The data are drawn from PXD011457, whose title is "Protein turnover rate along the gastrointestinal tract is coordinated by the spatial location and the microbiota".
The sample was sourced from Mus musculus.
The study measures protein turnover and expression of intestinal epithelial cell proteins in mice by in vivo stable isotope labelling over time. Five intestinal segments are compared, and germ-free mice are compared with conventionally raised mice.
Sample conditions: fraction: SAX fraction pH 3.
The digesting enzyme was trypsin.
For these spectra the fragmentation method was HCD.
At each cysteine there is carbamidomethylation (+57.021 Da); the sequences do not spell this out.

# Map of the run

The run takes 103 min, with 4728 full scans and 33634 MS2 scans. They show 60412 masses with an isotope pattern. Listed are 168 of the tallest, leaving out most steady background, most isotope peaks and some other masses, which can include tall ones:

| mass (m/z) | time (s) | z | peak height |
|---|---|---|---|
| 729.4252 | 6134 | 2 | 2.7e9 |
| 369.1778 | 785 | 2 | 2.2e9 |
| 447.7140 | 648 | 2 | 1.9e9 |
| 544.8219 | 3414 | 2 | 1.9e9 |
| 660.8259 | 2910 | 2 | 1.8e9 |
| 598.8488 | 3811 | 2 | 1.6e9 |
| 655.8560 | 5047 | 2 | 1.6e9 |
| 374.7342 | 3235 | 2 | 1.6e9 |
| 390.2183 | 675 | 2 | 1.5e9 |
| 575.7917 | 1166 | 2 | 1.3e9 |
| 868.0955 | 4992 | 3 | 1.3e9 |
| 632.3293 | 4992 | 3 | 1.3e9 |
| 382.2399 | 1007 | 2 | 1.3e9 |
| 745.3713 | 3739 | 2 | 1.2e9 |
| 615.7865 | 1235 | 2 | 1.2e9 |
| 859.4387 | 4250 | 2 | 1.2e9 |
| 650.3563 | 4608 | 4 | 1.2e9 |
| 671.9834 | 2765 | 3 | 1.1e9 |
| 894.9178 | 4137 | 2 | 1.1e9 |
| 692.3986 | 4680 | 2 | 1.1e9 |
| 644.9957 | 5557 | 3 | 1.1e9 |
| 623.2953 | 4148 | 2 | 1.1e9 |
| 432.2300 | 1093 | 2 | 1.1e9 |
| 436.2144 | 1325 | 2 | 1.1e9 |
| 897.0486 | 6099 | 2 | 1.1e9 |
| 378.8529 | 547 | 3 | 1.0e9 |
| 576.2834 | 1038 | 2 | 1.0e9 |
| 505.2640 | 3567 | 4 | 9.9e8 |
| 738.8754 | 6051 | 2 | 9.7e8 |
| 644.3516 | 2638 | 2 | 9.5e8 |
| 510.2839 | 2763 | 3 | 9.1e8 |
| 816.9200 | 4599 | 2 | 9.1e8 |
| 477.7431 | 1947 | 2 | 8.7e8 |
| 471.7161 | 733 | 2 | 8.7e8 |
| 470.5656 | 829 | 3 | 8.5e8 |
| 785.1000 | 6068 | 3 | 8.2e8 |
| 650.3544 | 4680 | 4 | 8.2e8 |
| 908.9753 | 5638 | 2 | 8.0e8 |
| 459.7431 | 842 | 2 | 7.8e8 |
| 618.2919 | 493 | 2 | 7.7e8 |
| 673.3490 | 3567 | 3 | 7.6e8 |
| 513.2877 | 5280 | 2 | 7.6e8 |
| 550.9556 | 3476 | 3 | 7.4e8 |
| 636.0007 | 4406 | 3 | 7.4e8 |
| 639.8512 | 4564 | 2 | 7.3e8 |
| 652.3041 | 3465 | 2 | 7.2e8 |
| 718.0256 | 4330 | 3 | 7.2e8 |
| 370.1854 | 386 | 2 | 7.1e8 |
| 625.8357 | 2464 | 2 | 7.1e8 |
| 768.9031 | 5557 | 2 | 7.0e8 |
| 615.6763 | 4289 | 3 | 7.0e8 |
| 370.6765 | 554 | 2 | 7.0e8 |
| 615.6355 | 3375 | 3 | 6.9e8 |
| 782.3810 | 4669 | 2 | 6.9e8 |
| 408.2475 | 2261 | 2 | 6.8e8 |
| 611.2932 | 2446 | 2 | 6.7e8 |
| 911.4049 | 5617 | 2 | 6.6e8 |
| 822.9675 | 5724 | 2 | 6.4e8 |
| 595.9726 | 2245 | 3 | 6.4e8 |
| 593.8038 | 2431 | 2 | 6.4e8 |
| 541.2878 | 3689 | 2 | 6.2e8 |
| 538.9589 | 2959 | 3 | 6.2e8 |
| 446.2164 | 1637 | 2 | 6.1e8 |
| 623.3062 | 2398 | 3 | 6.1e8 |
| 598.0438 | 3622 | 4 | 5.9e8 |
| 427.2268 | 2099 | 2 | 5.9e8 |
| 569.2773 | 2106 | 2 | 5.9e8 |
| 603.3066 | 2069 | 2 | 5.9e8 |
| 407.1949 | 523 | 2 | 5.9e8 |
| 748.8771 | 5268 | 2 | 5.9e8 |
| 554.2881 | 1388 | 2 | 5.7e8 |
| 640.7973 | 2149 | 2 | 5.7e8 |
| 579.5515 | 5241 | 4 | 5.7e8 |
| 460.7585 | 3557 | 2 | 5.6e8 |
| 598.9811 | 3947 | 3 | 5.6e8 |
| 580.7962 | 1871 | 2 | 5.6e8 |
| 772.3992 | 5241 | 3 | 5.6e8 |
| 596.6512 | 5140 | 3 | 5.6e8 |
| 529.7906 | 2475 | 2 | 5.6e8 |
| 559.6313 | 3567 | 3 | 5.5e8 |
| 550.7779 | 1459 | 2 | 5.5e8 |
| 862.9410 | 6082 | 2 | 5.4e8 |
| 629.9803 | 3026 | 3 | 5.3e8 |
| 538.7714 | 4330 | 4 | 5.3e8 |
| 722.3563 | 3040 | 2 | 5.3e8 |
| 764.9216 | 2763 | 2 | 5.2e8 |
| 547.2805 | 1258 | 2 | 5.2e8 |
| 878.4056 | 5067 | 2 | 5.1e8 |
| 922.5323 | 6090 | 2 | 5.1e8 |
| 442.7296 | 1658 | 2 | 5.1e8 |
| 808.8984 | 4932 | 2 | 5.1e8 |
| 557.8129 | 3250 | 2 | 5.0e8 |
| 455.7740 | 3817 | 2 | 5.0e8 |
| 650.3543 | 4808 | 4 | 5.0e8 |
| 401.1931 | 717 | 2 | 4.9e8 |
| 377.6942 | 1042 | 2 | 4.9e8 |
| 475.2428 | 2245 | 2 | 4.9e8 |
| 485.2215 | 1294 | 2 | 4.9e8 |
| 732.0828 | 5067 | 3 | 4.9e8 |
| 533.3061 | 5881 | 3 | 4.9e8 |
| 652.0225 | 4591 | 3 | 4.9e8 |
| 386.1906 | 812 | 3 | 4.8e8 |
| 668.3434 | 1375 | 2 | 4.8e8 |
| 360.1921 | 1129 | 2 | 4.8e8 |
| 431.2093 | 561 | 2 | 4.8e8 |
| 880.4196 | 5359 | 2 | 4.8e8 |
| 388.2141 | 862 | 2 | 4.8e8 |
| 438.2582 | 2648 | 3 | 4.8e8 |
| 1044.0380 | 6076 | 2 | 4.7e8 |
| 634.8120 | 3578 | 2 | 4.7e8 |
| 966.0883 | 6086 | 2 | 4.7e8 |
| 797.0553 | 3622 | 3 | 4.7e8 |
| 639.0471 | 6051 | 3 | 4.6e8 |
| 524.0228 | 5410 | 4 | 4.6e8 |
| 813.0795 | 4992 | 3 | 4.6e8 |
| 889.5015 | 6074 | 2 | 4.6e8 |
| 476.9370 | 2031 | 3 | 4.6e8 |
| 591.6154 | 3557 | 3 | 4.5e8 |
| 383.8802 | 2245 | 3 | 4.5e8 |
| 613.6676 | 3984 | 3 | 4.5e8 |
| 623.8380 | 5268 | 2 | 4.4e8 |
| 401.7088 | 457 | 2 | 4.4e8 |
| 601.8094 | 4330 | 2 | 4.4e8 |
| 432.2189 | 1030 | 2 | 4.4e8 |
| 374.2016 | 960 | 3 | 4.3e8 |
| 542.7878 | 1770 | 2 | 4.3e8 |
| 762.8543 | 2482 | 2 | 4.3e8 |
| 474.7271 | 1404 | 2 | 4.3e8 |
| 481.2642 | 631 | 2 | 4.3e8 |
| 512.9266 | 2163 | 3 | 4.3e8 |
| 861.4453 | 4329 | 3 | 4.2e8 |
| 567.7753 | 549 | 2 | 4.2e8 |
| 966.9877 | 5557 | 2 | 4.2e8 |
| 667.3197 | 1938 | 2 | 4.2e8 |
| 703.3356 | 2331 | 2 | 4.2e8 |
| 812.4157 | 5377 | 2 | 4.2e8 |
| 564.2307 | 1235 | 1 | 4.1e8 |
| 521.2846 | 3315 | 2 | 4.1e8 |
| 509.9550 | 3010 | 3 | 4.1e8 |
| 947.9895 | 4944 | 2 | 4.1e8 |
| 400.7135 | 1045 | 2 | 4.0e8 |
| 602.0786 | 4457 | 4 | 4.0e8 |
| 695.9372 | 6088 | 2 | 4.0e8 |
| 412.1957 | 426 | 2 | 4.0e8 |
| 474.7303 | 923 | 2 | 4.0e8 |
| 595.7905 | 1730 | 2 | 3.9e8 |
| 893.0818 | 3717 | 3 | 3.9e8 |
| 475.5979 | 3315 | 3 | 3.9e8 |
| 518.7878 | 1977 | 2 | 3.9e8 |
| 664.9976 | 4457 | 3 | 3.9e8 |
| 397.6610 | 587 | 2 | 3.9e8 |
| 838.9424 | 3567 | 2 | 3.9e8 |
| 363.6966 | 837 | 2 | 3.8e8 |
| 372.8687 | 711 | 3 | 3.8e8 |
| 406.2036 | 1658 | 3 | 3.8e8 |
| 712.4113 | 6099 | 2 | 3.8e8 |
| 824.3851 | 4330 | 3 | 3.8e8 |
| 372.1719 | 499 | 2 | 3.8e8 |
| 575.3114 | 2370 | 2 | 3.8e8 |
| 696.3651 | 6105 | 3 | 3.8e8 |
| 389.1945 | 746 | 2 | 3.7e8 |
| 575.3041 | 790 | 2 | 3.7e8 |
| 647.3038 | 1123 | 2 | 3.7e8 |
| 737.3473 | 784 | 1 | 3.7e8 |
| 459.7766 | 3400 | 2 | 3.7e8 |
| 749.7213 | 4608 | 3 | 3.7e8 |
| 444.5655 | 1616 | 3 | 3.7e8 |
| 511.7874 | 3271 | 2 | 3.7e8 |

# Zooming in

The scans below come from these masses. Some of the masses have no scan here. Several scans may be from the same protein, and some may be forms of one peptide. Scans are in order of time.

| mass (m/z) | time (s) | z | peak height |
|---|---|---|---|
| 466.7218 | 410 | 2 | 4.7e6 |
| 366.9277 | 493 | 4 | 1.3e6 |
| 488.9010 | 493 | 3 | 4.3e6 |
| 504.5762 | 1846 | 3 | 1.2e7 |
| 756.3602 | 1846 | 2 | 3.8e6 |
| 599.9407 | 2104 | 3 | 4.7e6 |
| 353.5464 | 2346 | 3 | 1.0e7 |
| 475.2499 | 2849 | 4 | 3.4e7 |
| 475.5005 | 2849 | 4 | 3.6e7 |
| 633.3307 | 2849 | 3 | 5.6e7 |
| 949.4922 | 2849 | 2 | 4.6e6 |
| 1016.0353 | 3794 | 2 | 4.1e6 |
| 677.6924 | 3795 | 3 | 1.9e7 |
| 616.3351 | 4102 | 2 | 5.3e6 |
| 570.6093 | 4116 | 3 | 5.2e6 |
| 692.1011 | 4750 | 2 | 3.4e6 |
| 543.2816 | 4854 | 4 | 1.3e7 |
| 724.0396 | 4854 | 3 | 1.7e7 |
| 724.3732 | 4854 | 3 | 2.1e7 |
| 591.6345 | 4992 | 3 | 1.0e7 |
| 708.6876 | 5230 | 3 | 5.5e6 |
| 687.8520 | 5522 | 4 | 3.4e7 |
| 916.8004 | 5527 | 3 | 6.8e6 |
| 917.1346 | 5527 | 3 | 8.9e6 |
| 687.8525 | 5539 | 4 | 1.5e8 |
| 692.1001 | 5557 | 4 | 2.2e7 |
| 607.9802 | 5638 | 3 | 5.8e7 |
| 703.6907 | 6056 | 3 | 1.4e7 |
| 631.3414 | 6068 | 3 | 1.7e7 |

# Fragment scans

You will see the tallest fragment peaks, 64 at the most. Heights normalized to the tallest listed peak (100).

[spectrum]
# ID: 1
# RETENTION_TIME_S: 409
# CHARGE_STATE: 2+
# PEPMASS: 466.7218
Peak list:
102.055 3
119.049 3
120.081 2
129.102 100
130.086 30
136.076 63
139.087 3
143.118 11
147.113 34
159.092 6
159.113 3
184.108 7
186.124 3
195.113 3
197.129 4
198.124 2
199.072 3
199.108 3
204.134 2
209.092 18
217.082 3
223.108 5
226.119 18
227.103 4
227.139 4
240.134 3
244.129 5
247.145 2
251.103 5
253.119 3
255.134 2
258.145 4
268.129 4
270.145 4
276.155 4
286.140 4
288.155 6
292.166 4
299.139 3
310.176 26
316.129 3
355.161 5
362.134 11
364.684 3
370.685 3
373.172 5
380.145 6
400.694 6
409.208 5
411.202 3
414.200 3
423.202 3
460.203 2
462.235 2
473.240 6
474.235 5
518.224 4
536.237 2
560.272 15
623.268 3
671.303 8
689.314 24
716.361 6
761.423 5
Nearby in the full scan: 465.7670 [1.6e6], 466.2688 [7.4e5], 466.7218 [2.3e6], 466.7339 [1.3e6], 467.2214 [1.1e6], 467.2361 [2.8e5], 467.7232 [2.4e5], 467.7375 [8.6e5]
Ranked matches:
  DKESYYK (very high)
From: Protein mono-ADP-ribosyltransferase PARP14 (Parp14, Q2EMV9)
Fragment annotation:
  129.102 y1-H2O
  136.076 immonium Y
  147.113 y1
  130.086 y1-NH3
  310.176 y2
  689.314 y5
  226.119 b2-H2O
  560.272 y4
  362.134 internal ESY-H2O
  671.303 y5-H2O
  473.240 y3
  380.145 internal ESY
  400.694 y6-NH3 2+
  355.161 b3-H2O
  244.129 b2
  373.172 b3
  223.108 internal SY-CO
  409.208 y6 2+
  251.103 internal SY
  227.103 b2-NH3
  292.166 y2-H2O
  258.145 internal KE
  623.268 b5
  217.082 internal ES
  240.134 internal KE-H2O
  199.072 internal ES-H2O
  102.055 immonium E
  460.203 b4

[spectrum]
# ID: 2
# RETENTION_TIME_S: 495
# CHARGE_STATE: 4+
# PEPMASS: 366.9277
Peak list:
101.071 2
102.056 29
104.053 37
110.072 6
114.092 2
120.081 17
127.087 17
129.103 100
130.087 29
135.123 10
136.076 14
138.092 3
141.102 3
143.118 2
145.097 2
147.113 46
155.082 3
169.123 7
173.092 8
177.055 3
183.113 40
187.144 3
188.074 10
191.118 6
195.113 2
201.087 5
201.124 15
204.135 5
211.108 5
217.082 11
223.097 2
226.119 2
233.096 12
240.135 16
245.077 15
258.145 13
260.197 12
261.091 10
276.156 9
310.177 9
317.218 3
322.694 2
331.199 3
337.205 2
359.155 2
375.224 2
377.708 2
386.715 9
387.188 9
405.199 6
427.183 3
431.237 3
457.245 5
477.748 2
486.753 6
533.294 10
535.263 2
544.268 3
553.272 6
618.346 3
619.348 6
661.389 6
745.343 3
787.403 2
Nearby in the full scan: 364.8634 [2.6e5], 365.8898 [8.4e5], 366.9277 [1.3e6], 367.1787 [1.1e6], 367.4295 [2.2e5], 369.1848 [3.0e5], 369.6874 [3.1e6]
Ranked matches:
  MEVDEAEKKEEK (very high)
From: 26S proteasome non-ATPase regulatory subunit 1 (Psmd1, Q3TXS7)
Fragment annotation:
  129.103 y1-H2O
  147.113 y1
  104.053 immonium M
  130.087 y1-NH3
  102.056 immonium E
  258.145 y2-H2O
  233.096 a2
  261.091 b2
  533.294 y4
  387.188 y3-H2O
  386.715 y6-H2O 2+
  276.156 y2
  553.272 y9 2+
  486.753 y8-H2O 2+
  661.389 y5
  405.199 y3
  431.237 y7 2+
  331.199 y5 2+
  544.268 y9-H2O 2+

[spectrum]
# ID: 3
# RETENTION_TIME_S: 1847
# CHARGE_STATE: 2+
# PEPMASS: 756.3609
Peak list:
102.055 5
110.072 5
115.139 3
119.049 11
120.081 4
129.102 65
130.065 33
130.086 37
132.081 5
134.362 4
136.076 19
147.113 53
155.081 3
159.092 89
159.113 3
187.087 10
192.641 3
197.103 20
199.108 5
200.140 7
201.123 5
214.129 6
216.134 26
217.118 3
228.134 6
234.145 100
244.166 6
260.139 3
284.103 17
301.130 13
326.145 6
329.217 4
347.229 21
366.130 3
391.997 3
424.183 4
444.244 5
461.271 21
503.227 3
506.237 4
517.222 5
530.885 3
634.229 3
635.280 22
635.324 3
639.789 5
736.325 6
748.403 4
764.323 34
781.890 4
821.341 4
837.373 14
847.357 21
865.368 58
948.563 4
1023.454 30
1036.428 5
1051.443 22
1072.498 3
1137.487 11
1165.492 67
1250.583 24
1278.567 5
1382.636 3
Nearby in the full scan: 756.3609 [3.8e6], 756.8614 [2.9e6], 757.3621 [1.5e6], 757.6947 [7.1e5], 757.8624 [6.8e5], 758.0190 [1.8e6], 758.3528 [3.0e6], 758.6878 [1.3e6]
Ranked matches:
  GREYEETWNLSK (very high)
From: RIKEN cDNA 2900026A02 gene (2900026A02Rik, A0A1B0GR85)
Fragment annotation:
  234.145 y2
  159.092 immonium W
  1165.492 b9
  129.102 y1-H2O
  865.368 b7
  147.113 y1
  130.086 y1-NH3
  764.323 b6
  1023.454 a8
  216.134 y2-H2O
  1250.583 a10
  1051.443 b8
  635.280 b5
  847.357 b7-H2O
  347.229 y3
  461.271 y4
  197.103 b2-NH3
  136.076 immonium Y
  837.373 a7
  301.130 internal WN
  200.140 internal NL-CO
  228.134 internal NL
  326.145 b3-NH3
  214.129 b2
  736.325 a6
  1278.567 b10
  517.222 b8-H2O 2+
  201.123 internal LS
  102.055 immonium E
  444.244 y4-NH3
  639.789 b10 2+
  329.217 y3-H2O
  506.237 b4
  748.403 y6
  424.183 b7-H2O 2+
  217.118 y2-NH3

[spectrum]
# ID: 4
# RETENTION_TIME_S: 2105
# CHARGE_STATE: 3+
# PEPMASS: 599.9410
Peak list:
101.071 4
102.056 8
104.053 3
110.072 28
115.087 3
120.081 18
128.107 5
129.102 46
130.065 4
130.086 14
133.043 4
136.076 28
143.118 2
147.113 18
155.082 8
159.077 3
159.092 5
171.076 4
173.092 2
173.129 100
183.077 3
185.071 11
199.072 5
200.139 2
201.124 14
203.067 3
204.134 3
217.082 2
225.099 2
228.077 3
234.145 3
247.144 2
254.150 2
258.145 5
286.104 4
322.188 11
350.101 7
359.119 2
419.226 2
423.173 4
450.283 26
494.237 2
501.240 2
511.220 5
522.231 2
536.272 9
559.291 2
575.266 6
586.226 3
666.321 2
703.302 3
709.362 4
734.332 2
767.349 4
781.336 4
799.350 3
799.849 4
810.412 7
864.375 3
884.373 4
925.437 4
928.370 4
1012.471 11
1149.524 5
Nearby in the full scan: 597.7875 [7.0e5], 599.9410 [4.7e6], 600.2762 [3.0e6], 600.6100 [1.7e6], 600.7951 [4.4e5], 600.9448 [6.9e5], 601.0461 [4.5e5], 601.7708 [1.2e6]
Ranked matches:
  SLSDM(ox)VHSDTSGDFRK (very high)
From: Annexin A13 (Anxa13, Q99JG3)
Fragment annotation:
  173.129 a2
  129.102 y1-H2O
  110.072 immonium H
  450.283 y3
  120.081 immonium F
  147.113 y1
  130.086 y1-NH3
  201.124 b2
  1012.471 y9
  810.412 y7
  350.101 internal SDM(ox)
  575.266 y10 2+
  1149.524 y10
  199.072 internal DT-H2O
  709.362 y6
  767.349 y14-CH4SO 2+
  925.437 y8
  799.849 y14 2+ 13C
  104.053 immonium M
  799.350 y14 2+
  203.067 internal SD
  217.082 internal DT
  225.099 internal HS

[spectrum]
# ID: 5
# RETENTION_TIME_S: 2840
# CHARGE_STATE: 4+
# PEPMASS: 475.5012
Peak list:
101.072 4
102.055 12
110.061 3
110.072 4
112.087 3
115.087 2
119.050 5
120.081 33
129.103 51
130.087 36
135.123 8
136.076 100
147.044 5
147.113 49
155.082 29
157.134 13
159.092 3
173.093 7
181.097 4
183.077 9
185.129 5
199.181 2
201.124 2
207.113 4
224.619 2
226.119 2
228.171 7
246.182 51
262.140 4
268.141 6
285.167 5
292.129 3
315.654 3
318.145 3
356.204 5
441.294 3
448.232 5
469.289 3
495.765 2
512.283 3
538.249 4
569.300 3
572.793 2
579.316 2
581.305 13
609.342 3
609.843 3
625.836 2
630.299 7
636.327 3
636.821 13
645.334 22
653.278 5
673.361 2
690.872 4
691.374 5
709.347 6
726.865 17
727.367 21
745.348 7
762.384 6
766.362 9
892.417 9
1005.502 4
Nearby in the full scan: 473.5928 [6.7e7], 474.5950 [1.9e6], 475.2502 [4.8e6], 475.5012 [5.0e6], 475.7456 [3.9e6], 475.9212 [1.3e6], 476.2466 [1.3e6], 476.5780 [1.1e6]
Ranked matches:
  EAYQRLFGRSLESDVK picked at isotope +1 (high)
From: Annexin A13 (Anxa13, Q99JG3)
Fragment annotation:
  136.076 immonium Y
  129.103 y1-H2O
  246.182 y2
  147.113 y1
  130.087 y1-NH3
  120.081 immonium F
  102.055 a1
  183.077 b2-H2O
  173.093 a2
  630.299 b5-H2O
  228.171 y2-H2O
  285.167 internal QR
  448.232 internal YQR
  101.072 immonium Q
  112.087 immonium R-NH3
  292.129 internal YQ
  315.654 b5-H2O 2+
  569.300 y10 2+
  512.283 y13 3+
  201.124 internal SL
  625.836 y11 2+
  495.765 y9 2+

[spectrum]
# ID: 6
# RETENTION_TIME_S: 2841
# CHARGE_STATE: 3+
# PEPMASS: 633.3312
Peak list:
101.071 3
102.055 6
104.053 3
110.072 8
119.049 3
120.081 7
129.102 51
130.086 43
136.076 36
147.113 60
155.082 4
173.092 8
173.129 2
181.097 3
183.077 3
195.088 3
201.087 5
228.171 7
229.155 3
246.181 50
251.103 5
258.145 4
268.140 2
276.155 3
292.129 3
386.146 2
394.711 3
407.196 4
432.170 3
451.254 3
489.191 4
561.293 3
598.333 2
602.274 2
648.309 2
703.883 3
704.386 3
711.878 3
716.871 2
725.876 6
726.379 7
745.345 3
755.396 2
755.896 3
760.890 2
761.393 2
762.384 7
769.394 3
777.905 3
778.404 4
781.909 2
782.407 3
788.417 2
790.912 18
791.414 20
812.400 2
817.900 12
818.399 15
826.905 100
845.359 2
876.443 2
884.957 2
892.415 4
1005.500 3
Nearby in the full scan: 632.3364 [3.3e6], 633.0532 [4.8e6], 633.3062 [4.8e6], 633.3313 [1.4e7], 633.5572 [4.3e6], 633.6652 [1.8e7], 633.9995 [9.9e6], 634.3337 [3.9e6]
Ranked matches:
  EAYQRLFGRSLESDVK (very high)
From: Annexin A13 (Anxa13, Q99JG3)
Fragment annotation:
  826.905 b14 2+
  147.113 y1
  129.102 y1-H2O
  246.181 y2
  130.086 y1-NH3
  136.076 immonium Y
  818.399 b14-NH3 2+
  817.900 b14-H2O 2+
  173.092 a2
  228.171 y2-H2O
  120.081 immonium F
  726.379 b12 2+ 13C
  102.055 a1
  725.876 b12 2+
  201.087 b2
  183.077 b2-H2O
  101.071 immonium Q
  292.129 internal YQ
  769.394 b13 2+
  229.155 y2-NH3
  561.293 b9 2+
  716.871 b12-H2O 2+
  876.443 b15 2+
  648.309 b5
  761.393 b6
Likely also present: MYHGIQDYDPNSPRVHLVMEK, 4+, precursor 633.06. Ions: y2 276.155, y3 407.196, b3 432.170, b4 489.191, b5 602.274, b7 845.359

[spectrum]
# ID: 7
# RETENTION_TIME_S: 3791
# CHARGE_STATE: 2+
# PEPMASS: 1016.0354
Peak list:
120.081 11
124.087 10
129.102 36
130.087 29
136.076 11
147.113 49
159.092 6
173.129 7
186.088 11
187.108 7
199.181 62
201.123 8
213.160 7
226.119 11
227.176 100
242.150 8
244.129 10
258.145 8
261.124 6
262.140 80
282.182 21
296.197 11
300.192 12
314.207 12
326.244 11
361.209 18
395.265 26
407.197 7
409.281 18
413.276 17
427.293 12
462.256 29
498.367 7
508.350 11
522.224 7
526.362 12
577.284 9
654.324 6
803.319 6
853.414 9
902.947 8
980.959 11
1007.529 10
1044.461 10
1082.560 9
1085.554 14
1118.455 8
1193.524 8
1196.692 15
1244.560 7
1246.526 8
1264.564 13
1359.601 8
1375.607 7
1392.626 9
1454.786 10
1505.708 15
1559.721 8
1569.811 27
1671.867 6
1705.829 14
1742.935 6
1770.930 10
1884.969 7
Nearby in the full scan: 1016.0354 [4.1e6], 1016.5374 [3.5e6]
Ranked matches:
  ILVSLLQASRDEEDTVDK (very high)
From: Annexin A13 (Anxa13, Q99JG3)
Fragment annotation:
  227.176 b2
  262.140 y2
  199.181 a2
  147.113 y1
  129.102 y1-H2O
  130.087 y1-NH3
  462.256 y4
  1569.811 b14
  395.265 b4-H2O
  282.182 internal LVS-H2O
  361.209 y3
  413.276 b4
  1505.708 y13
  1196.692 b11
  1705.829 y15
  1264.564 y11
  526.362 b5
  314.207 internal SLL
  300.192 internal LVS
  296.197 internal SLL-H2O
  326.244 b3
  508.350 b5-H2O
  1007.529 p-NH3 2+
  244.129 y2-H2O
  1454.786 b13
  853.414 y15 2+
  1392.626 y12
  577.284 y5
  902.947 y16 2+
  242.150 internal LQ
  201.123 internal SL
  1193.524 y10
  1884.969 b17
  1375.607 y12-NH3
  213.160 internal LV
  498.367 a5
  173.129 internal SL-CO
  187.108 internal VS

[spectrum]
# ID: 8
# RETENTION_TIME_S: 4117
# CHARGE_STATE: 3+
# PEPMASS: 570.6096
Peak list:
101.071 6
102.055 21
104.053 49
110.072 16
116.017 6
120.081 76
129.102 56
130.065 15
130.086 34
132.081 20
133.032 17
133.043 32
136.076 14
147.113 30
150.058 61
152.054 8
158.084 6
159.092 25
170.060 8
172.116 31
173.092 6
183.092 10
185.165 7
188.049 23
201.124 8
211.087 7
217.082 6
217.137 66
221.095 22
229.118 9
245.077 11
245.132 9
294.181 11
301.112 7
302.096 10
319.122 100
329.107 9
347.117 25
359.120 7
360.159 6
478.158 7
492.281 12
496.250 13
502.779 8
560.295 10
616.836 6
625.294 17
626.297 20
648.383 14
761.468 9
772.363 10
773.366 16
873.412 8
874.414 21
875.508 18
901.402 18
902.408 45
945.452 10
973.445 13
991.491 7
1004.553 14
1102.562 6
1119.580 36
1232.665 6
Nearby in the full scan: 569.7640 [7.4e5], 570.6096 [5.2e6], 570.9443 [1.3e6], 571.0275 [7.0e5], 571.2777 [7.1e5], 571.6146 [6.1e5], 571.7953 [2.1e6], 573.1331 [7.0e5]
Ranked matches:
  CWMIDENIRPTFK (very high)
From: Receptor tyrosine-protein kinase erbB-3 (Erbb3, Q61526)
Fragment annotation:
  319.122 a2
  120.081 immonium F
  217.137 internal MI-CO
  129.102 y1-H2O
  104.053 immonium M
  1119.580 y9
  130.086 y1-NH3
  133.043 a1
  147.113 y1
  347.117 b2
  159.092 immonium W
  102.055 immonium E
  875.508 y7
  1004.553 y8
  648.383 y5
  492.281 y4
  294.181 y2
  245.077 internal DE
  560.295 y9 2+
  761.468 y6
  229.118 internal ID
  329.107 b2-H2O
  245.132 internal MI
  502.779 y8 2+
  201.124 internal ID-CO
  478.158 b3
  359.120 internal DEN
  360.159 internal MID
  616.836 y10 2+
  1232.665 y10
  1102.562 y9-NH3
  217.082 internal DE-CO

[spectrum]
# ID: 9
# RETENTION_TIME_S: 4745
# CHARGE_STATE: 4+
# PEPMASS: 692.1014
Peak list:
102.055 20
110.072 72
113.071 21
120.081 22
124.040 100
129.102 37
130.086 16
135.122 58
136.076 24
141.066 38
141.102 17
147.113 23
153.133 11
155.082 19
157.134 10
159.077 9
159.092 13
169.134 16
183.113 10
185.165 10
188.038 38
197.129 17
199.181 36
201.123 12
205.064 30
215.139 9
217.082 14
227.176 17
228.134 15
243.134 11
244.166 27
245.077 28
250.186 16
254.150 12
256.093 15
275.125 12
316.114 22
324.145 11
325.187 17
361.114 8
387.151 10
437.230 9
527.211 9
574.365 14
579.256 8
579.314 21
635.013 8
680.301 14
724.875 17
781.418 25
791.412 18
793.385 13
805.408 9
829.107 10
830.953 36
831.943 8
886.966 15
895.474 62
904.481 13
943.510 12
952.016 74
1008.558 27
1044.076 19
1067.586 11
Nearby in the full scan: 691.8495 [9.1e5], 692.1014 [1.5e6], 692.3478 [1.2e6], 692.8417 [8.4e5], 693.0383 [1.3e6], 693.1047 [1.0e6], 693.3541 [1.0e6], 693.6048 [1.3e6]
Ranked matches:
  GM(ox)GTDEAAIIEVLSSRTSEERQQIK picked at isotope +1 (high)
From: Annexin A13 (Anxa13, Q99JG3)
Fragment annotation:
  952.016 y16 2+
  895.474 y15 2+
  141.066 b2-CH4SO
  129.102 y1-H2O
  830.953 y14 2+
  205.064 b2
  1008.558 y17 2+
  781.418 y13 2+
  147.113 y1
  316.114 internal DEA
  102.055 immonium E
  1044.076 y18 2+
  724.875 y12 2+
  130.086 y1-NH3
  886.966 y15-NH3 2+
  943.510 y16-NH3 2+
  387.151 internal DEAA
  635.013 y16 3+

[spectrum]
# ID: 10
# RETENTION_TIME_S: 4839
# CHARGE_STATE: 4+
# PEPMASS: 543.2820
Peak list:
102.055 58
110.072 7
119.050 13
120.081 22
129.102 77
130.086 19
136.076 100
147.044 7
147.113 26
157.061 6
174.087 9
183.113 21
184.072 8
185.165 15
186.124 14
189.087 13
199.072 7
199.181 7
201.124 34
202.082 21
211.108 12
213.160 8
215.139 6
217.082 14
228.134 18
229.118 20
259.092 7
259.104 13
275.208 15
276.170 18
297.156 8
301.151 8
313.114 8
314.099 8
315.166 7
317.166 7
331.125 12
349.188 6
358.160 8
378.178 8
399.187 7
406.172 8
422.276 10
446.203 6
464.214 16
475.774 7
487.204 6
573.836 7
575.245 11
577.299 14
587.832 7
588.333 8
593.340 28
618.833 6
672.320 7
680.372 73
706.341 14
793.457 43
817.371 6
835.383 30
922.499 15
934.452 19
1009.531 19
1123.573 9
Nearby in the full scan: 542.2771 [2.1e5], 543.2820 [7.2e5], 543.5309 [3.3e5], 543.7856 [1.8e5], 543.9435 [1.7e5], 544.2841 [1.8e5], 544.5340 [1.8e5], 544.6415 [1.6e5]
Ranked matches:
  YGKDLEEVLNSELSGNFKK (very high)
From: Annexin A13 (Anxa13, Q99JG3)
Fragment annotation:
  136.076 immonium Y
  129.102 y1-H2O
  680.372 y6
  102.055 immonium E
  793.457 y7
  201.124 internal LS
  835.383 b7
  593.340 y5
  147.113 y1
  120.081 immonium F
  202.082 internal NS
  183.113 internal LS-H2O
  229.118 internal DL
  934.452 b8
  1009.531 y9
  130.086 y1-NH3
  276.170 internal FK
  228.134 internal LN
  464.214 b4
  275.208 y2
  185.165 internal VL-CO
  922.499 y8
  706.341 b6
  217.082 internal SE
  577.299 b5
  186.124 internal GK
  259.104 internal SGN
  189.087 internal SE-CO
  331.125 internal NSE
  422.276 y3
  174.087 internal NS-CO
  1123.573 y10
  406.172 internal SGNF
  313.114 internal NSE-H2O
  358.160 internal DLE
  297.156 internal LNS-H2O
  184.072 internal NS-H2O
  213.160 internal VL
  301.151 internal GKD
  315.166 internal LNS
  199.072 internal SE-H2O
  259.092 internal EE
  618.833 y11 2+
  349.188 b3
  817.371 b7-H2O
  487.204 internal DLEE
  446.203 b4-H2O

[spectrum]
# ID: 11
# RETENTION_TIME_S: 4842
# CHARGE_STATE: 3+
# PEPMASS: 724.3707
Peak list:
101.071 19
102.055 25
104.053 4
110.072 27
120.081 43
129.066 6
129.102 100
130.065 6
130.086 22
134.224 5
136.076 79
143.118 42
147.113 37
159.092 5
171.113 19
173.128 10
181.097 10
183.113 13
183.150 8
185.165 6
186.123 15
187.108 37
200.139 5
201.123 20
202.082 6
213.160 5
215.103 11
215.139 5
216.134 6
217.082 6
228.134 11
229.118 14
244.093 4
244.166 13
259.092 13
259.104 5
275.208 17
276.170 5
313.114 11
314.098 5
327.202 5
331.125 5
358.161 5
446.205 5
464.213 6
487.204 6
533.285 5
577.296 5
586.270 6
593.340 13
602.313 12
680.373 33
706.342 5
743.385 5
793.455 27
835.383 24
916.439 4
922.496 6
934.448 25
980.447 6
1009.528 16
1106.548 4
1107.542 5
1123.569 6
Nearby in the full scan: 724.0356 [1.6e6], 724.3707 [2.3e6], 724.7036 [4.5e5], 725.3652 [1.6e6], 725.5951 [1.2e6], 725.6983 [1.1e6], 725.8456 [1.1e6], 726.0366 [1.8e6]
Ranked matches:
  YGKDLEEVLNSELSGNFKK picked at isotope +1 (very high)
From: Annexin A13 (Anxa13, Q99JG3)
Fragment annotation:
  129.102 y1-H2O
  136.076 immonium Y
  120.081 immonium F
  147.113 y1
  680.373 y6
  793.455 y7
  934.448 b8
  102.055 immonium E
  835.383 b7
  130.086 y1-NH3
  201.123 internal LS
  275.208 y2
  1009.528 y9
  186.123 internal GK
  229.118 internal DL
  259.092 internal EE
  593.340 y5
  183.113 internal LS-H2O
  228.134 internal LN
  313.114 internal NSE-H2O
  173.128 internal LS-CO
  185.165 internal VL-CO
  464.213 b4
  1123.569 y10
  487.204 internal DLEE
  202.082 internal NS
  217.082 internal SE
  922.496 y8
  200.139 internal LN-CO
  358.161 internal DLE
  259.104 internal SGN
  331.125 internal NSE
  706.342 b6
  213.160 internal VL
  577.296 b5
  1107.542 y10-NH3 13C
  276.170 internal FK
  327.202 internal VLN
  446.205 b4-H2O
  916.439 b8-H2O
  1106.548 y10-NH3

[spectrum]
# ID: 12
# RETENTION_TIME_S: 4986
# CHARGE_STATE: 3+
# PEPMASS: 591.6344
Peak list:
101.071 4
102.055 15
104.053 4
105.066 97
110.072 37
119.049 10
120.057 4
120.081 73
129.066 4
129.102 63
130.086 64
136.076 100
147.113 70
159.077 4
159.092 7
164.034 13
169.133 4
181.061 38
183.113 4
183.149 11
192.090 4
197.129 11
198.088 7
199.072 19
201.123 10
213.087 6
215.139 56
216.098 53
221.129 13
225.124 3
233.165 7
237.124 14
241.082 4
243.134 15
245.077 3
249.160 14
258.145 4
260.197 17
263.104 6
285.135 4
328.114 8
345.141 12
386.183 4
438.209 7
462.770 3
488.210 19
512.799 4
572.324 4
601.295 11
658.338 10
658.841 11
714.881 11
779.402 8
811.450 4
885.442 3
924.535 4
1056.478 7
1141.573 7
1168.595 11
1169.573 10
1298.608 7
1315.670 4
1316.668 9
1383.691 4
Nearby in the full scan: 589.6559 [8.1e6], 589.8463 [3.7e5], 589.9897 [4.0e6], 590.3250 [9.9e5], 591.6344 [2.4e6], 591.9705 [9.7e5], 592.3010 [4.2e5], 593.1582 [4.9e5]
Ranked matches:
  SQELFDEIRMTYIK (very high)
From: Glucocorticoid receptor (Nr3c1, P06537)
Fragment annotation:
  136.076 immonium Y
  120.081 immonium F
  147.113 y1
  130.086 y1-NH3
  129.102 y1-H2O
  215.139 internal EL-CO
  216.098 b2
  199.072 b2-NH3
  260.197 y2
  102.055 immonium E
  243.134 internal EL
  345.141 b3
  1168.595 y9
  714.881 y11 2+
  658.841 y10 2+ 13C
  658.338 y10 2+
  779.402 y12 2+
  328.114 b3-NH3
  198.088 b2-H2O
  263.104 internal FD
  101.071 immonium Q
  811.450 y6
  1315.670 y10
  104.053 immonium M
  924.535 y7
  245.077 internal DE
  462.770 y7 2+
  225.124 internal EL-H2O

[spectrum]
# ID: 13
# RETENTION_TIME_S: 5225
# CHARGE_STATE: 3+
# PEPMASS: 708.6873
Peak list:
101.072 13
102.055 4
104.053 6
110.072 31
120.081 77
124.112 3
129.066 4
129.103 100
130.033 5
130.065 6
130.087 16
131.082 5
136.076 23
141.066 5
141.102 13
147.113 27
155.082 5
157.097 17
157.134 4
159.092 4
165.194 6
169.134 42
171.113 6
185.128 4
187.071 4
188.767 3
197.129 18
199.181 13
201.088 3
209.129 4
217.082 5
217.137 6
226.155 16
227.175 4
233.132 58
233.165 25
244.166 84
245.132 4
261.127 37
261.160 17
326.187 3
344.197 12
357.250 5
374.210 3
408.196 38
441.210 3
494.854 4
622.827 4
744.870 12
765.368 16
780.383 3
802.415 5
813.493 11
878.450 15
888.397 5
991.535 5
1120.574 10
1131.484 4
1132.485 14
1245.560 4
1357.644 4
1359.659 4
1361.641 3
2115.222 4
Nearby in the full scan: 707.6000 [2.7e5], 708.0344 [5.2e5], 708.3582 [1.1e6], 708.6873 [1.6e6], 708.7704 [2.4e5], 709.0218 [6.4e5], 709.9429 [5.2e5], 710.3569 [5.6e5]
Ranked matches:
  GVGTDEAM(ox)LIEILCTRSNK picked at isotope +1 (high)
From: Annexin A13 (Anxa13, Q99JG3)
Fragment annotation:
  129.103 a2
  147.113 y1
  157.097 b2
  765.368 y6
  130.087 y1-NH3
  878.450 y7
  1120.574 y9
  104.053 immonium M
  131.082 y2 2+
  991.535 y8
  102.055 immonium E
  374.210 internal M(ox)LI

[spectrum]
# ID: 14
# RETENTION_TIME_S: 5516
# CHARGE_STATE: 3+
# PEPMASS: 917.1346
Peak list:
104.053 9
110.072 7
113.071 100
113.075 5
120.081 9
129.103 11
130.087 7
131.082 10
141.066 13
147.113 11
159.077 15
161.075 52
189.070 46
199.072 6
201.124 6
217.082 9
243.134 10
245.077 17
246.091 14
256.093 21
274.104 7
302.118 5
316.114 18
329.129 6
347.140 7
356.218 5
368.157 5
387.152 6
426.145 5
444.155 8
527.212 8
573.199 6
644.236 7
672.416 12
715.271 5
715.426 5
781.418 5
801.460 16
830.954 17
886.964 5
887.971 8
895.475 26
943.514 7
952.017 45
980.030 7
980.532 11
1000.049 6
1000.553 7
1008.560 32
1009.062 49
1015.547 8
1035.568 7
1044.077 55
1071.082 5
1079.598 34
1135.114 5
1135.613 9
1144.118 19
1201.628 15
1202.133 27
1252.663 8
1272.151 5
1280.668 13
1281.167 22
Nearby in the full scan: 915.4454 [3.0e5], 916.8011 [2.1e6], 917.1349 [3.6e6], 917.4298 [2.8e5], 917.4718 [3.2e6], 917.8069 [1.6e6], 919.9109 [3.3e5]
Ranked matches:
  GMGTDEAAIIEVLSSRTSEERQQIK picked at isotope +1 (very high)
From: Annexin A13 (Anxa13, Q99JG3)
Fragment annotation:
  1044.077 y18 2+
  161.075 a2
  1009.062 y17 2+ 13C
  189.070 b2
  952.017 y16 2+
  1079.598 y19 2+
  1008.560 y17 2+
  1202.133 y21 2+ 13C
  895.475 y15 2+
  1281.167 y23 2+ 13C
  256.093 internal GTD-H2O
  1144.118 y20 2+
  316.114 internal DEA
  830.954 y14 2+
  245.077 internal DE
  801.460 y6
  1201.628 y21 2+
  159.077 internal GT
  246.091 b3
  1280.668 y23 2+
  141.066 internal GT-H2O
  672.416 y5
  129.103 y1-H2O
  147.113 y1
  131.082 internal GT-CO
  243.134 internal IE
  104.053 immonium M
  217.082 internal TD
  1135.613 y20-NH3 2+
  444.155 b5-H2O
  1000.553 y17-NH3 2+ 13C
  1035.568 y18-NH3 2+
  130.087 y1-NH3
  274.104 internal GTD
  347.140 b4
  644.236 b7-H2O
  387.152 internal DEAA
  573.199 b6-H2O
  329.129 b4-H2O
  201.124 internal LS
  199.072 internal TD-H2O
  1000.049 y17-NH3 2+
  886.964 y15-NH3 2+
  715.271 b8-H2O
  1272.151 y23-NH3 2+
  1071.082 y19-NH3 2+
  781.418 y13 2+
  1135.114 y20-H2O 2+
  356.218 internal IIE

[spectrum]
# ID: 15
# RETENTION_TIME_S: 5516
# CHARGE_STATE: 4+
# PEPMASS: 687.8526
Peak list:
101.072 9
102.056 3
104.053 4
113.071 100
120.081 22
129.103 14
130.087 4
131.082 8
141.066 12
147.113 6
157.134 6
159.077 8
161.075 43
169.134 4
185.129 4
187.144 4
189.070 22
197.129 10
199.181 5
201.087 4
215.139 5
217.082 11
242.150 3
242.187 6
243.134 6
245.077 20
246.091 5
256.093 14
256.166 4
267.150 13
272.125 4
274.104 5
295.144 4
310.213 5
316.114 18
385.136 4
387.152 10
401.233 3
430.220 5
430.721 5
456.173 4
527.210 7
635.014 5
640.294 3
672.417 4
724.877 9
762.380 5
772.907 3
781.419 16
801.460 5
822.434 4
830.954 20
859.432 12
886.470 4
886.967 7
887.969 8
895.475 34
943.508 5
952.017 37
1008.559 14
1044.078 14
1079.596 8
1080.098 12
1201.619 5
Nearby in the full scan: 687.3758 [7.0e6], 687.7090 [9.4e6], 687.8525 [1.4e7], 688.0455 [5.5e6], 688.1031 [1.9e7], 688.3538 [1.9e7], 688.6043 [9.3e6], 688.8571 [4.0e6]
Ranked matches:
  GMGTDEAAIIEVLSSRTSEERQQIK (very high)
From: Annexin A13 (Anxa13, Q99JG3)
Fragment annotation:
  161.075 a2
  952.017 y16 2+
  895.475 y15 2+
  189.070 b2
  830.954 y14 2+
  245.077 internal DE
  316.114 internal DEA
  781.419 y13 2+
  1008.559 y17 2+
  129.103 y1-H2O
  256.093 internal GTD-H2O
  1044.078 y18 2+
  1080.098 y19 2+ 13C
  141.066 internal GT-H2O
  217.082 internal TD
  387.152 internal DEAA
  101.072 immonium Q
  724.877 y12 2+
  131.082 internal GT-CO
  1079.596 y19 2+
  159.077 internal GT
  886.967 y15-NH3 2+
  157.134 internal AI-CO
  242.187 y2-H2O
  147.113 y1
  243.134 internal IE
  801.460 y6
  215.139 internal IE-CO
  246.091 b3
  274.104 internal GTD
  943.508 y16-NH3 2+
  635.014 y16 3+
  272.125 internal EAA
  256.166 internal AAI
  886.470 y15-H2O 2+
  130.087 y1-NH3
  822.434 y14-NH3 2+
  185.129 internal AI
  104.053 immonium M
  672.417 y5
  201.087 internal EA
  401.233 y6 2+
  102.056 immonium E
  242.150 internal QI
  772.907 y13-NH3 2+

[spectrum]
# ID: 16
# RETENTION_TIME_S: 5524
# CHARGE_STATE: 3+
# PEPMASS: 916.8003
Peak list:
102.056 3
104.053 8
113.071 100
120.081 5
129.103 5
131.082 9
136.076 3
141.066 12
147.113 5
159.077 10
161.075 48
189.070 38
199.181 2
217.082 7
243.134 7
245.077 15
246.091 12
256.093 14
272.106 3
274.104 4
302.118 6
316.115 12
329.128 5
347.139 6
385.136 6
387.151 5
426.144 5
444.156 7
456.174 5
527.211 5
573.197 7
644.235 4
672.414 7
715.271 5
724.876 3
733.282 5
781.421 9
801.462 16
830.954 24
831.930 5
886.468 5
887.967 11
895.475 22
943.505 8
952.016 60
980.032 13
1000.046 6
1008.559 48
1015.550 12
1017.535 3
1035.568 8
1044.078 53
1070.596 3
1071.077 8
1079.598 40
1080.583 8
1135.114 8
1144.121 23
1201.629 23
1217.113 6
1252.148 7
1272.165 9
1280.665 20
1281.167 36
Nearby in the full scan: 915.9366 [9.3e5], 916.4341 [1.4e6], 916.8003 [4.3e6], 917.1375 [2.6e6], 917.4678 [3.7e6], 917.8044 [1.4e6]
Same neutral mass as scan 15, at another charge and at about the same time. Recurring here: that scan's y12 2+, y13 2+, y14 2+, y15 2+, y16 2+, y17 2+, y18 2+ and y19 2+.
Ranked matches:
  GMGTDEAAIIEVLSSRTSEERQQIK (very high)
From: Annexin A13 (Anxa13, Q99JG3)
Fragment annotation:
  952.016 y16 2+
  1044.078 y18 2+
  1008.559 y17 2+
  161.075 a2
  1079.598 y19 2+
  189.070 b2
  1281.167 y23 2+ 13C
  830.954 y14 2+
  1144.121 y20 2+
  1201.629 y21 2+
  895.475 y15 2+
  1280.665 y23 2+
  801.462 y6
  245.077 internal DE
  256.093 internal GTD-H2O
  141.066 internal GT-H2O
  316.115 internal DEA
  246.091 b3
  159.077 internal GT
  131.082 internal GT-CO
  781.421 y13 2+
  1071.077 y19-NH3 2+
  104.053 immonium M
  943.505 y16-NH3 2+
  1035.568 y18-NH3 2+
  1135.114 y20-H2O 2+
  444.156 b5-H2O
  1252.148 y22 2+
  672.414 y5
  217.082 internal TD
  243.134 internal IE
  573.197 b6-H2O
  347.139 b4
  1000.046 y17-NH3 2+
  129.103 y1-H2O
  886.468 y15-H2O 2+
  715.271 b8-H2O
  733.282 b8
  387.151 internal DEAA
  329.128 b4-H2O
  147.113 y1
  274.104 internal GTD
  644.235 b7-H2O
  1070.596 y19-H2O 2+
  724.876 y12 2+
  1017.535 y8
  102.056 immonium E

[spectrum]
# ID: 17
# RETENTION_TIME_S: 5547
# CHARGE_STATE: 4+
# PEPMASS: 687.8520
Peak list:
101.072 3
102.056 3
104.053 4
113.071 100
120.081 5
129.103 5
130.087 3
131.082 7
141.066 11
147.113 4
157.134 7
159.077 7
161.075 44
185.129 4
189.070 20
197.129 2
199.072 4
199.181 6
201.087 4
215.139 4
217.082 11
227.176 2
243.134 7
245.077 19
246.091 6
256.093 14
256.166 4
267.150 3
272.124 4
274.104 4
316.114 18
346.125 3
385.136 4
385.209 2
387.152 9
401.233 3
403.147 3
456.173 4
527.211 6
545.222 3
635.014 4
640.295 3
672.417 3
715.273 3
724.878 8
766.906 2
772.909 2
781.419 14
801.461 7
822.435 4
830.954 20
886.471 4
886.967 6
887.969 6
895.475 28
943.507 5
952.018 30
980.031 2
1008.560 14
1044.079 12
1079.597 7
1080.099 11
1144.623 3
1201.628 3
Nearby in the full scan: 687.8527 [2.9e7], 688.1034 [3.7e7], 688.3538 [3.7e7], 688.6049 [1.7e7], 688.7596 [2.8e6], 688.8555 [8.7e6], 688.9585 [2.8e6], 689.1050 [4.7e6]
Same neutral mass as scan 16, at another charge and at about the same time. The peaks in common include that scan's y13 2+, y14 2+, y15 2+, y16 2+, y17 2+, y18 2+, y19 2+ and y21 2+.
Ranked matches:
  GMGTDEAAIIEVLSSRTSEERQQIK (very high)
From: Annexin A13 (Anxa13, Q99JG3)
Fragment annotation:
  161.075 a2
  952.018 y16 2+
  895.475 y15 2+
  189.070 b2
  830.954 y14 2+
  245.077 internal DE
  316.114 internal DEA
  1008.560 y17 2+
  781.419 y13 2+
  256.093 internal GTD-H2O
  1044.079 y18 2+
  217.082 internal TD
  141.066 internal GT-H2O
  1080.099 y19 2+ 13C
  387.152 internal DEAA
  724.878 y12 2+
  131.082 internal GT-CO
  243.134 internal IE
  159.077 internal GT
  1079.597 y19 2+
  801.461 y6
  157.134 internal AI-CO
  199.181 internal II-CO
  886.967 y15-NH3 2+
  246.091 b3
  129.103 y1-H2O
  943.507 y16-NH3 2+
  274.104 internal GTD
  256.166 internal AAI
  272.124 internal EAA
  635.014 y16 3+
  147.113 y1
  104.053 immonium M
  822.435 y14-NH3 2+
  886.471 y15-H2O 2+
  185.129 internal AI
  215.139 internal IE-CO
  199.072 internal TD-H2O
  201.087 internal EA
  672.417 y5
  715.273 b8-H2O
  102.056 immonium E
  130.087 y1-NH3
  403.147 internal GTDE
  1201.628 y21 2+
  401.233 y6 2+
  346.125 internal TDE
  101.072 immonium Q
  772.909 y13-NH3 2+
  227.176 internal II
  385.209 internal EAAI

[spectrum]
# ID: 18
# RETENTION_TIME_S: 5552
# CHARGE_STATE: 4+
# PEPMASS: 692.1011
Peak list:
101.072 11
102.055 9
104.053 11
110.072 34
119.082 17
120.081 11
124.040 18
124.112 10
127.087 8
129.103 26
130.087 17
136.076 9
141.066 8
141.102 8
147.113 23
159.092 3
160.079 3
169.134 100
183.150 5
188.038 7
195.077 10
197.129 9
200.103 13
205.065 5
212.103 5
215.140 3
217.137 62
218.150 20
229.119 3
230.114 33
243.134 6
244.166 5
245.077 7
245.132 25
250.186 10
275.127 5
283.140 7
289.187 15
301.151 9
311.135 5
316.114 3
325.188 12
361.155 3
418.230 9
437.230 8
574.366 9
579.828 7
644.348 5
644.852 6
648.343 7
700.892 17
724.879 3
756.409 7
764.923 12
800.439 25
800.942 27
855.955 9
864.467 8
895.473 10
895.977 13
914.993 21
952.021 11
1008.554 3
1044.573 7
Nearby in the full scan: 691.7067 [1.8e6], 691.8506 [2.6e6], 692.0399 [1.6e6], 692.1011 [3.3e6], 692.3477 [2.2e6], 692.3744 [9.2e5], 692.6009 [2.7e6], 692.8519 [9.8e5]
Ranked matches:
  GM(ox)GTDEAAIIEVLSSRTSEERQQIK picked at isotope +1 (high)
From: Annexin A13 (Anxa13, Q99JG3)
Fragment annotation:
  129.103 y1-H2O
  147.113 y1
  130.087 y1-NH3
  895.977 y15 2+ 13C
  952.021 y16 2+
  101.072 immonium Q
  104.053 immonium M
  895.473 y15 2+
  102.055 immonium E
  141.066 b2-CH4SO
  205.065 b2
  1008.554 y17 2+
  724.879 y12 2+

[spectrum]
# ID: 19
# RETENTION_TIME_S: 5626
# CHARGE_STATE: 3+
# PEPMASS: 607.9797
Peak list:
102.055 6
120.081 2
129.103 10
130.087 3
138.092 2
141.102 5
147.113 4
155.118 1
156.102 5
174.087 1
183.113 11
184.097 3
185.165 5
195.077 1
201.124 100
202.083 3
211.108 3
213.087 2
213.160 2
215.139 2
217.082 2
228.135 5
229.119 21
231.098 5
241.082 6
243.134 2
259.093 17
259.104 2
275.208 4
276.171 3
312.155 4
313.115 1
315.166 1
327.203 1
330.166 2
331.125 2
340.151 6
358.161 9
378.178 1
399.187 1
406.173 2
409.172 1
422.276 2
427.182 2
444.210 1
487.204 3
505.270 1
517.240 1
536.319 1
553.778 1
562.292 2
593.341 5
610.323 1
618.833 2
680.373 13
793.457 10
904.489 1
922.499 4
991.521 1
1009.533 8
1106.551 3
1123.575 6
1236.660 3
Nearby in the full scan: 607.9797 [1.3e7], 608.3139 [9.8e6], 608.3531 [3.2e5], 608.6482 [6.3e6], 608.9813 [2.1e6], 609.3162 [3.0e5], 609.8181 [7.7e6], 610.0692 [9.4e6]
Compared with scan 10, this peptide measures about 348.18 Da lighter. Shared peaks include that scan's y3, y5, y6, y7, y8, y9, y10 and y11 2+. Shifted by that mass: that scan's b5 to 229.119 (b2 here), b6 to 358.161 (b3 here), b7 to 487.204 (b4 here).
Ranked matches:
  DLEEVLNSELSGNFKK (very high)
From: Annexin A13 (Anxa13, Q99JG3)
Fragment annotation:
  201.124 a2
  229.119 b2
  259.093 internal EE
  680.373 y6
  129.103 y1-H2O
  793.457 y7
  358.161 b3
  1009.533 y9
  340.151 b3-H2O
  1123.575 y10
  241.082 internal EE-H2O
  102.055 immonium E
  231.098 internal EE-CO
  185.165 internal VL-CO
  593.341 y5
  228.135 internal LN
  275.208 y2
  922.499 y8
  147.113 y1
  1236.660 y11
  202.083 internal NS
  211.108 b2-H2O
  276.171 internal FK
  487.204 b4
  130.087 y1-NH3
  1106.551 y10-NH3
  422.276 y3
  618.833 y11 2+
  406.173 internal SGNF
  213.160 internal VL
  331.125 internal NSE
  259.104 internal SGN
  217.082 internal SE
  120.081 immonium F
  243.134 internal LE
  215.139 internal LE-CO
  562.292 y10 2+
  330.166 a3
  505.270 y9 2+
  444.210 internal LNSE
  536.319 y4
  327.203 internal VLN
  904.489 y8-H2O
  315.166 internal LNS
  313.115 internal NSE-H2O
  610.323 y11-NH3 2+
  991.521 y9-H2O
  174.087 internal NS-CO
  553.778 y10-NH3 2+

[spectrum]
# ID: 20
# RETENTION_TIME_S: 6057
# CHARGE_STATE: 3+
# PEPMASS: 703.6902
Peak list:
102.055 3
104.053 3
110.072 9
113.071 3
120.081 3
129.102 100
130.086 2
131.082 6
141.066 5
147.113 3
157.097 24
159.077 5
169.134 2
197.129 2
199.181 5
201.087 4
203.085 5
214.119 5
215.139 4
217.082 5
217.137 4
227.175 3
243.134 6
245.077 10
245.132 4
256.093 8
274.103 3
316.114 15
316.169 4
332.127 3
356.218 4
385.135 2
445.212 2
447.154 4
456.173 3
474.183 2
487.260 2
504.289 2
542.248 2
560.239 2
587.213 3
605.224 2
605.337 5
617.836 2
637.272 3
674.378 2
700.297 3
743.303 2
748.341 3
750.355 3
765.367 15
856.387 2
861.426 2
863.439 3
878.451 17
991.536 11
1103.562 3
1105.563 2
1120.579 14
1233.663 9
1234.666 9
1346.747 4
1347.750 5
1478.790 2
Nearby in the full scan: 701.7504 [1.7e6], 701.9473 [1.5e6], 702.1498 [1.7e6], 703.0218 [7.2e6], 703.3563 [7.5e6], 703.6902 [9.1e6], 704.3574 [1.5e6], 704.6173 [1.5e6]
Ranked matches:
  GVGTDEAMLIEILCTRSNK picked at isotope +2 (very high)
From: Annexin A13 (Anxa13, Q99JG3)
Fragment annotation:
  129.102 a2
  157.097 b2
  878.451 y7
  765.367 y6
  316.114 internal DEA
  1120.579 y9
  991.536 y8
  245.077 internal DE
  1234.666 y10 13C
  1233.663 y10
  256.093 internal GTD-H2O
  243.134 internal IE
  131.082 y2 2+
  217.082 internal TD
  199.181 internal LI-CO
  159.077 internal GT
  141.066 internal GT-H2O
  605.337 y5
  203.085 internal AM
  1347.750 y11 13C
  214.119 b3
  316.169 internal AML
  356.218 internal LIE
  1346.747 y11
  215.139 internal IE-CO
  245.132 internal ML
  201.087 internal EA
  217.137 internal ML-CO
  447.154 internal DEAM
  147.113 y1
  332.127 internal EAM
  227.175 internal LI
  102.055 immonium E
  1103.562 y9-NH3
  104.053 immonium M
  748.341 y6-NH3
  274.103 internal GTD
  861.426 y7-NH3
  743.303 b8-H2O
  856.387 b9-H2O
  487.260 y4-NH3
  130.086 y1-NH3
  445.212 internal EAML
  504.289 y4

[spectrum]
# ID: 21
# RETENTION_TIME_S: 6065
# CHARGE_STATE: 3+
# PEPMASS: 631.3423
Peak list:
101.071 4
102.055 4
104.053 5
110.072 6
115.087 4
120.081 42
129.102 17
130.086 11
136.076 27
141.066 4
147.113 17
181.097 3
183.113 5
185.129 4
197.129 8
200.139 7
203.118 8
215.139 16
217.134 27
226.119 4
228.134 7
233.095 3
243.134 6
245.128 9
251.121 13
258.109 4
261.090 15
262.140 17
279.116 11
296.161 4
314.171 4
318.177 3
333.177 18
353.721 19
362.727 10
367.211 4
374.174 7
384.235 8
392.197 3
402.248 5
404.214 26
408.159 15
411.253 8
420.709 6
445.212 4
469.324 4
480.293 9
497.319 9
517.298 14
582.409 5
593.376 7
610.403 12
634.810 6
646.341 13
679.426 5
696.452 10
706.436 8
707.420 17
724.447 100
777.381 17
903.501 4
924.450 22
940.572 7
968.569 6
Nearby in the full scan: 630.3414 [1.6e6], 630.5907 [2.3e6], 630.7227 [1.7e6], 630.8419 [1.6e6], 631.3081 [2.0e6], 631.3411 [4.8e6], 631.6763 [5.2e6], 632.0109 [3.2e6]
Ranked matches:
  QVRILNPFFMEIAADK (very high)
From: CMP-N-acetylneuraminate-beta-galactosamide-alpha-2,3-sialyltransferase 4 (St3gal4, Q91Y74)
Fragment annotation:
  724.447 b6
  120.081 immonium F
  217.134 internal PF-CO
  404.214 y4
  924.450 y8
  353.721 b6-H2O 2+
  333.177 y3
  777.381 y7
  147.113 y1
  707.420 b6-NH3
  262.140 y2
  129.102 y1-H2O
  215.139 internal EI-CO
  261.090 internal ME
  408.159 internal FME
  517.298 y5
  251.121 internal FM-CO
  646.341 y6
  610.403 b5
  279.116 internal FM
  130.086 y1-NH3
  362.727 b6 2+
  696.452 a6
  497.319 b4
  480.293 b4-NH3
  245.128 internal PF
  384.235 b3
  706.436 b6-H2O
  411.253 b7 2+
  940.572 a8
  593.376 b5-NH3
  374.174 internal MEI
  200.139 a2
  228.134 b2
  968.569 b8
  243.134 internal EI
  582.409 a5
  104.053 immonium M
  402.248 b7-H2O 2+
  185.129 internal IA
  469.324 a4
  296.161 internal EIA-H2O
  314.171 internal EIA
  367.211 b3-NH3
  101.071 a1
  258.109 internal AAD
  102.055 immonium E
  445.212 internal MEIA
  233.095 internal ME-CO
  392.197 internal PFF

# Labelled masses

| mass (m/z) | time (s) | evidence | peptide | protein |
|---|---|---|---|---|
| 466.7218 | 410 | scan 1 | DKESYYK | Parp14 |
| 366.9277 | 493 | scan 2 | MEVDEAEKKEEK | Psmd1 |
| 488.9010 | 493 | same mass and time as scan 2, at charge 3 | MEVDEAEKKEEK | Psmd1 |
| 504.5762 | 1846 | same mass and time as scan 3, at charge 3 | GREYEETWNLSK | RIKEN cDNA 2900026A02 gene (A0A1B0GR85) |
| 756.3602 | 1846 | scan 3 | GREYEETWNLSK | RIKEN cDNA 2900026A02 gene (A0A1B0GR85) |
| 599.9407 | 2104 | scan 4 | SLSDM(ox)VHSDTSGDFRK | Anxa13 |
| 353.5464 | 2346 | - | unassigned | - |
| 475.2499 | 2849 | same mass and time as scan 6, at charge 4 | EAYQRLFGRSLESDVK | Anxa13 |
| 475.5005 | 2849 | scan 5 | EAYQRLFGRSLESDVK picked at isotope +1 | Anxa13 |
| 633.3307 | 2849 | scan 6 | EAYQRLFGRSLESDVK | Anxa13 |
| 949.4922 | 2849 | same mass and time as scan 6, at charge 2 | EAYQRLFGRSLESDVK | Anxa13 |
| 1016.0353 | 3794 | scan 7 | ILVSLLQASRDEEDTVDK | Anxa13 |
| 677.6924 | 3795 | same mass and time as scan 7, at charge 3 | ILVSLLQASRDEEDTVDK | Anxa13 |
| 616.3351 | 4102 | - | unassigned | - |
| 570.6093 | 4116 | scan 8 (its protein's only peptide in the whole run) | CWMIDENIRPTFK | Erbb3 (rests on one peptide) |
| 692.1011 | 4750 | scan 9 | GM(ox)GTDEAAIIEVLSSRTSEERQQIK picked at isotope +1 | Anxa13 |
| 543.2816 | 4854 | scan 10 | YGKDLEEVLNSELSGNFKK | Anxa13 |
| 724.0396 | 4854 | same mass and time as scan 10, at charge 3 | YGKDLEEVLNSELSGNFKK | Anxa13 |
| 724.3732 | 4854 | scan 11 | YGKDLEEVLNSELSGNFKK picked at isotope +1 | Anxa13 |
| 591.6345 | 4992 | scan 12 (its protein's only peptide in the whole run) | SQELFDEIRMTYIK | Nr3c1 (rests on one peptide) |
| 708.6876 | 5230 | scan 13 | GVGTDEAM(ox)LIEILCTRSNK picked at isotope +1 | Anxa13 |
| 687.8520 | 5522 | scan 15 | GMGTDEAAIIEVLSSRTSEERQQIK | Anxa13 |
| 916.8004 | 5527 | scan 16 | GMGTDEAAIIEVLSSRTSEERQQIK | Anxa13 |
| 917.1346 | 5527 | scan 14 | GMGTDEAAIIEVLSSRTSEERQQIK picked at isotope +1 | Anxa13 |
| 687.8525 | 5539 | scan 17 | GMGTDEAAIIEVLSSRTSEERQQIK | Anxa13 |
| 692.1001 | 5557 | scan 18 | GM(ox)GTDEAAIIEVLSSRTSEERQQIK picked at isotope +1 | Anxa13 |
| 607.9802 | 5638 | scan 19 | DLEEVLNSELSGNFKK | Anxa13 |
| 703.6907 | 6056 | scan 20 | GVGTDEAMLIEILCTRSNK picked at isotope +2 | Anxa13 |
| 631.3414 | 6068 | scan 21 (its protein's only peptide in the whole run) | QVRILNPFFMEIAADK | St3gal4 (rests on one peptide) |

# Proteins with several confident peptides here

- Scans 4, 5, 6, 7, 9, 10, 11, 13, 14, 15, 16, 17, 18, 19 and 20: 7 peptides of Annexin A13 (Anxa13, Q99JG3). These scans cover residues 30-54, 61-79, 102-120, 127-142, 152-169 and 295-310 of its 317 residues.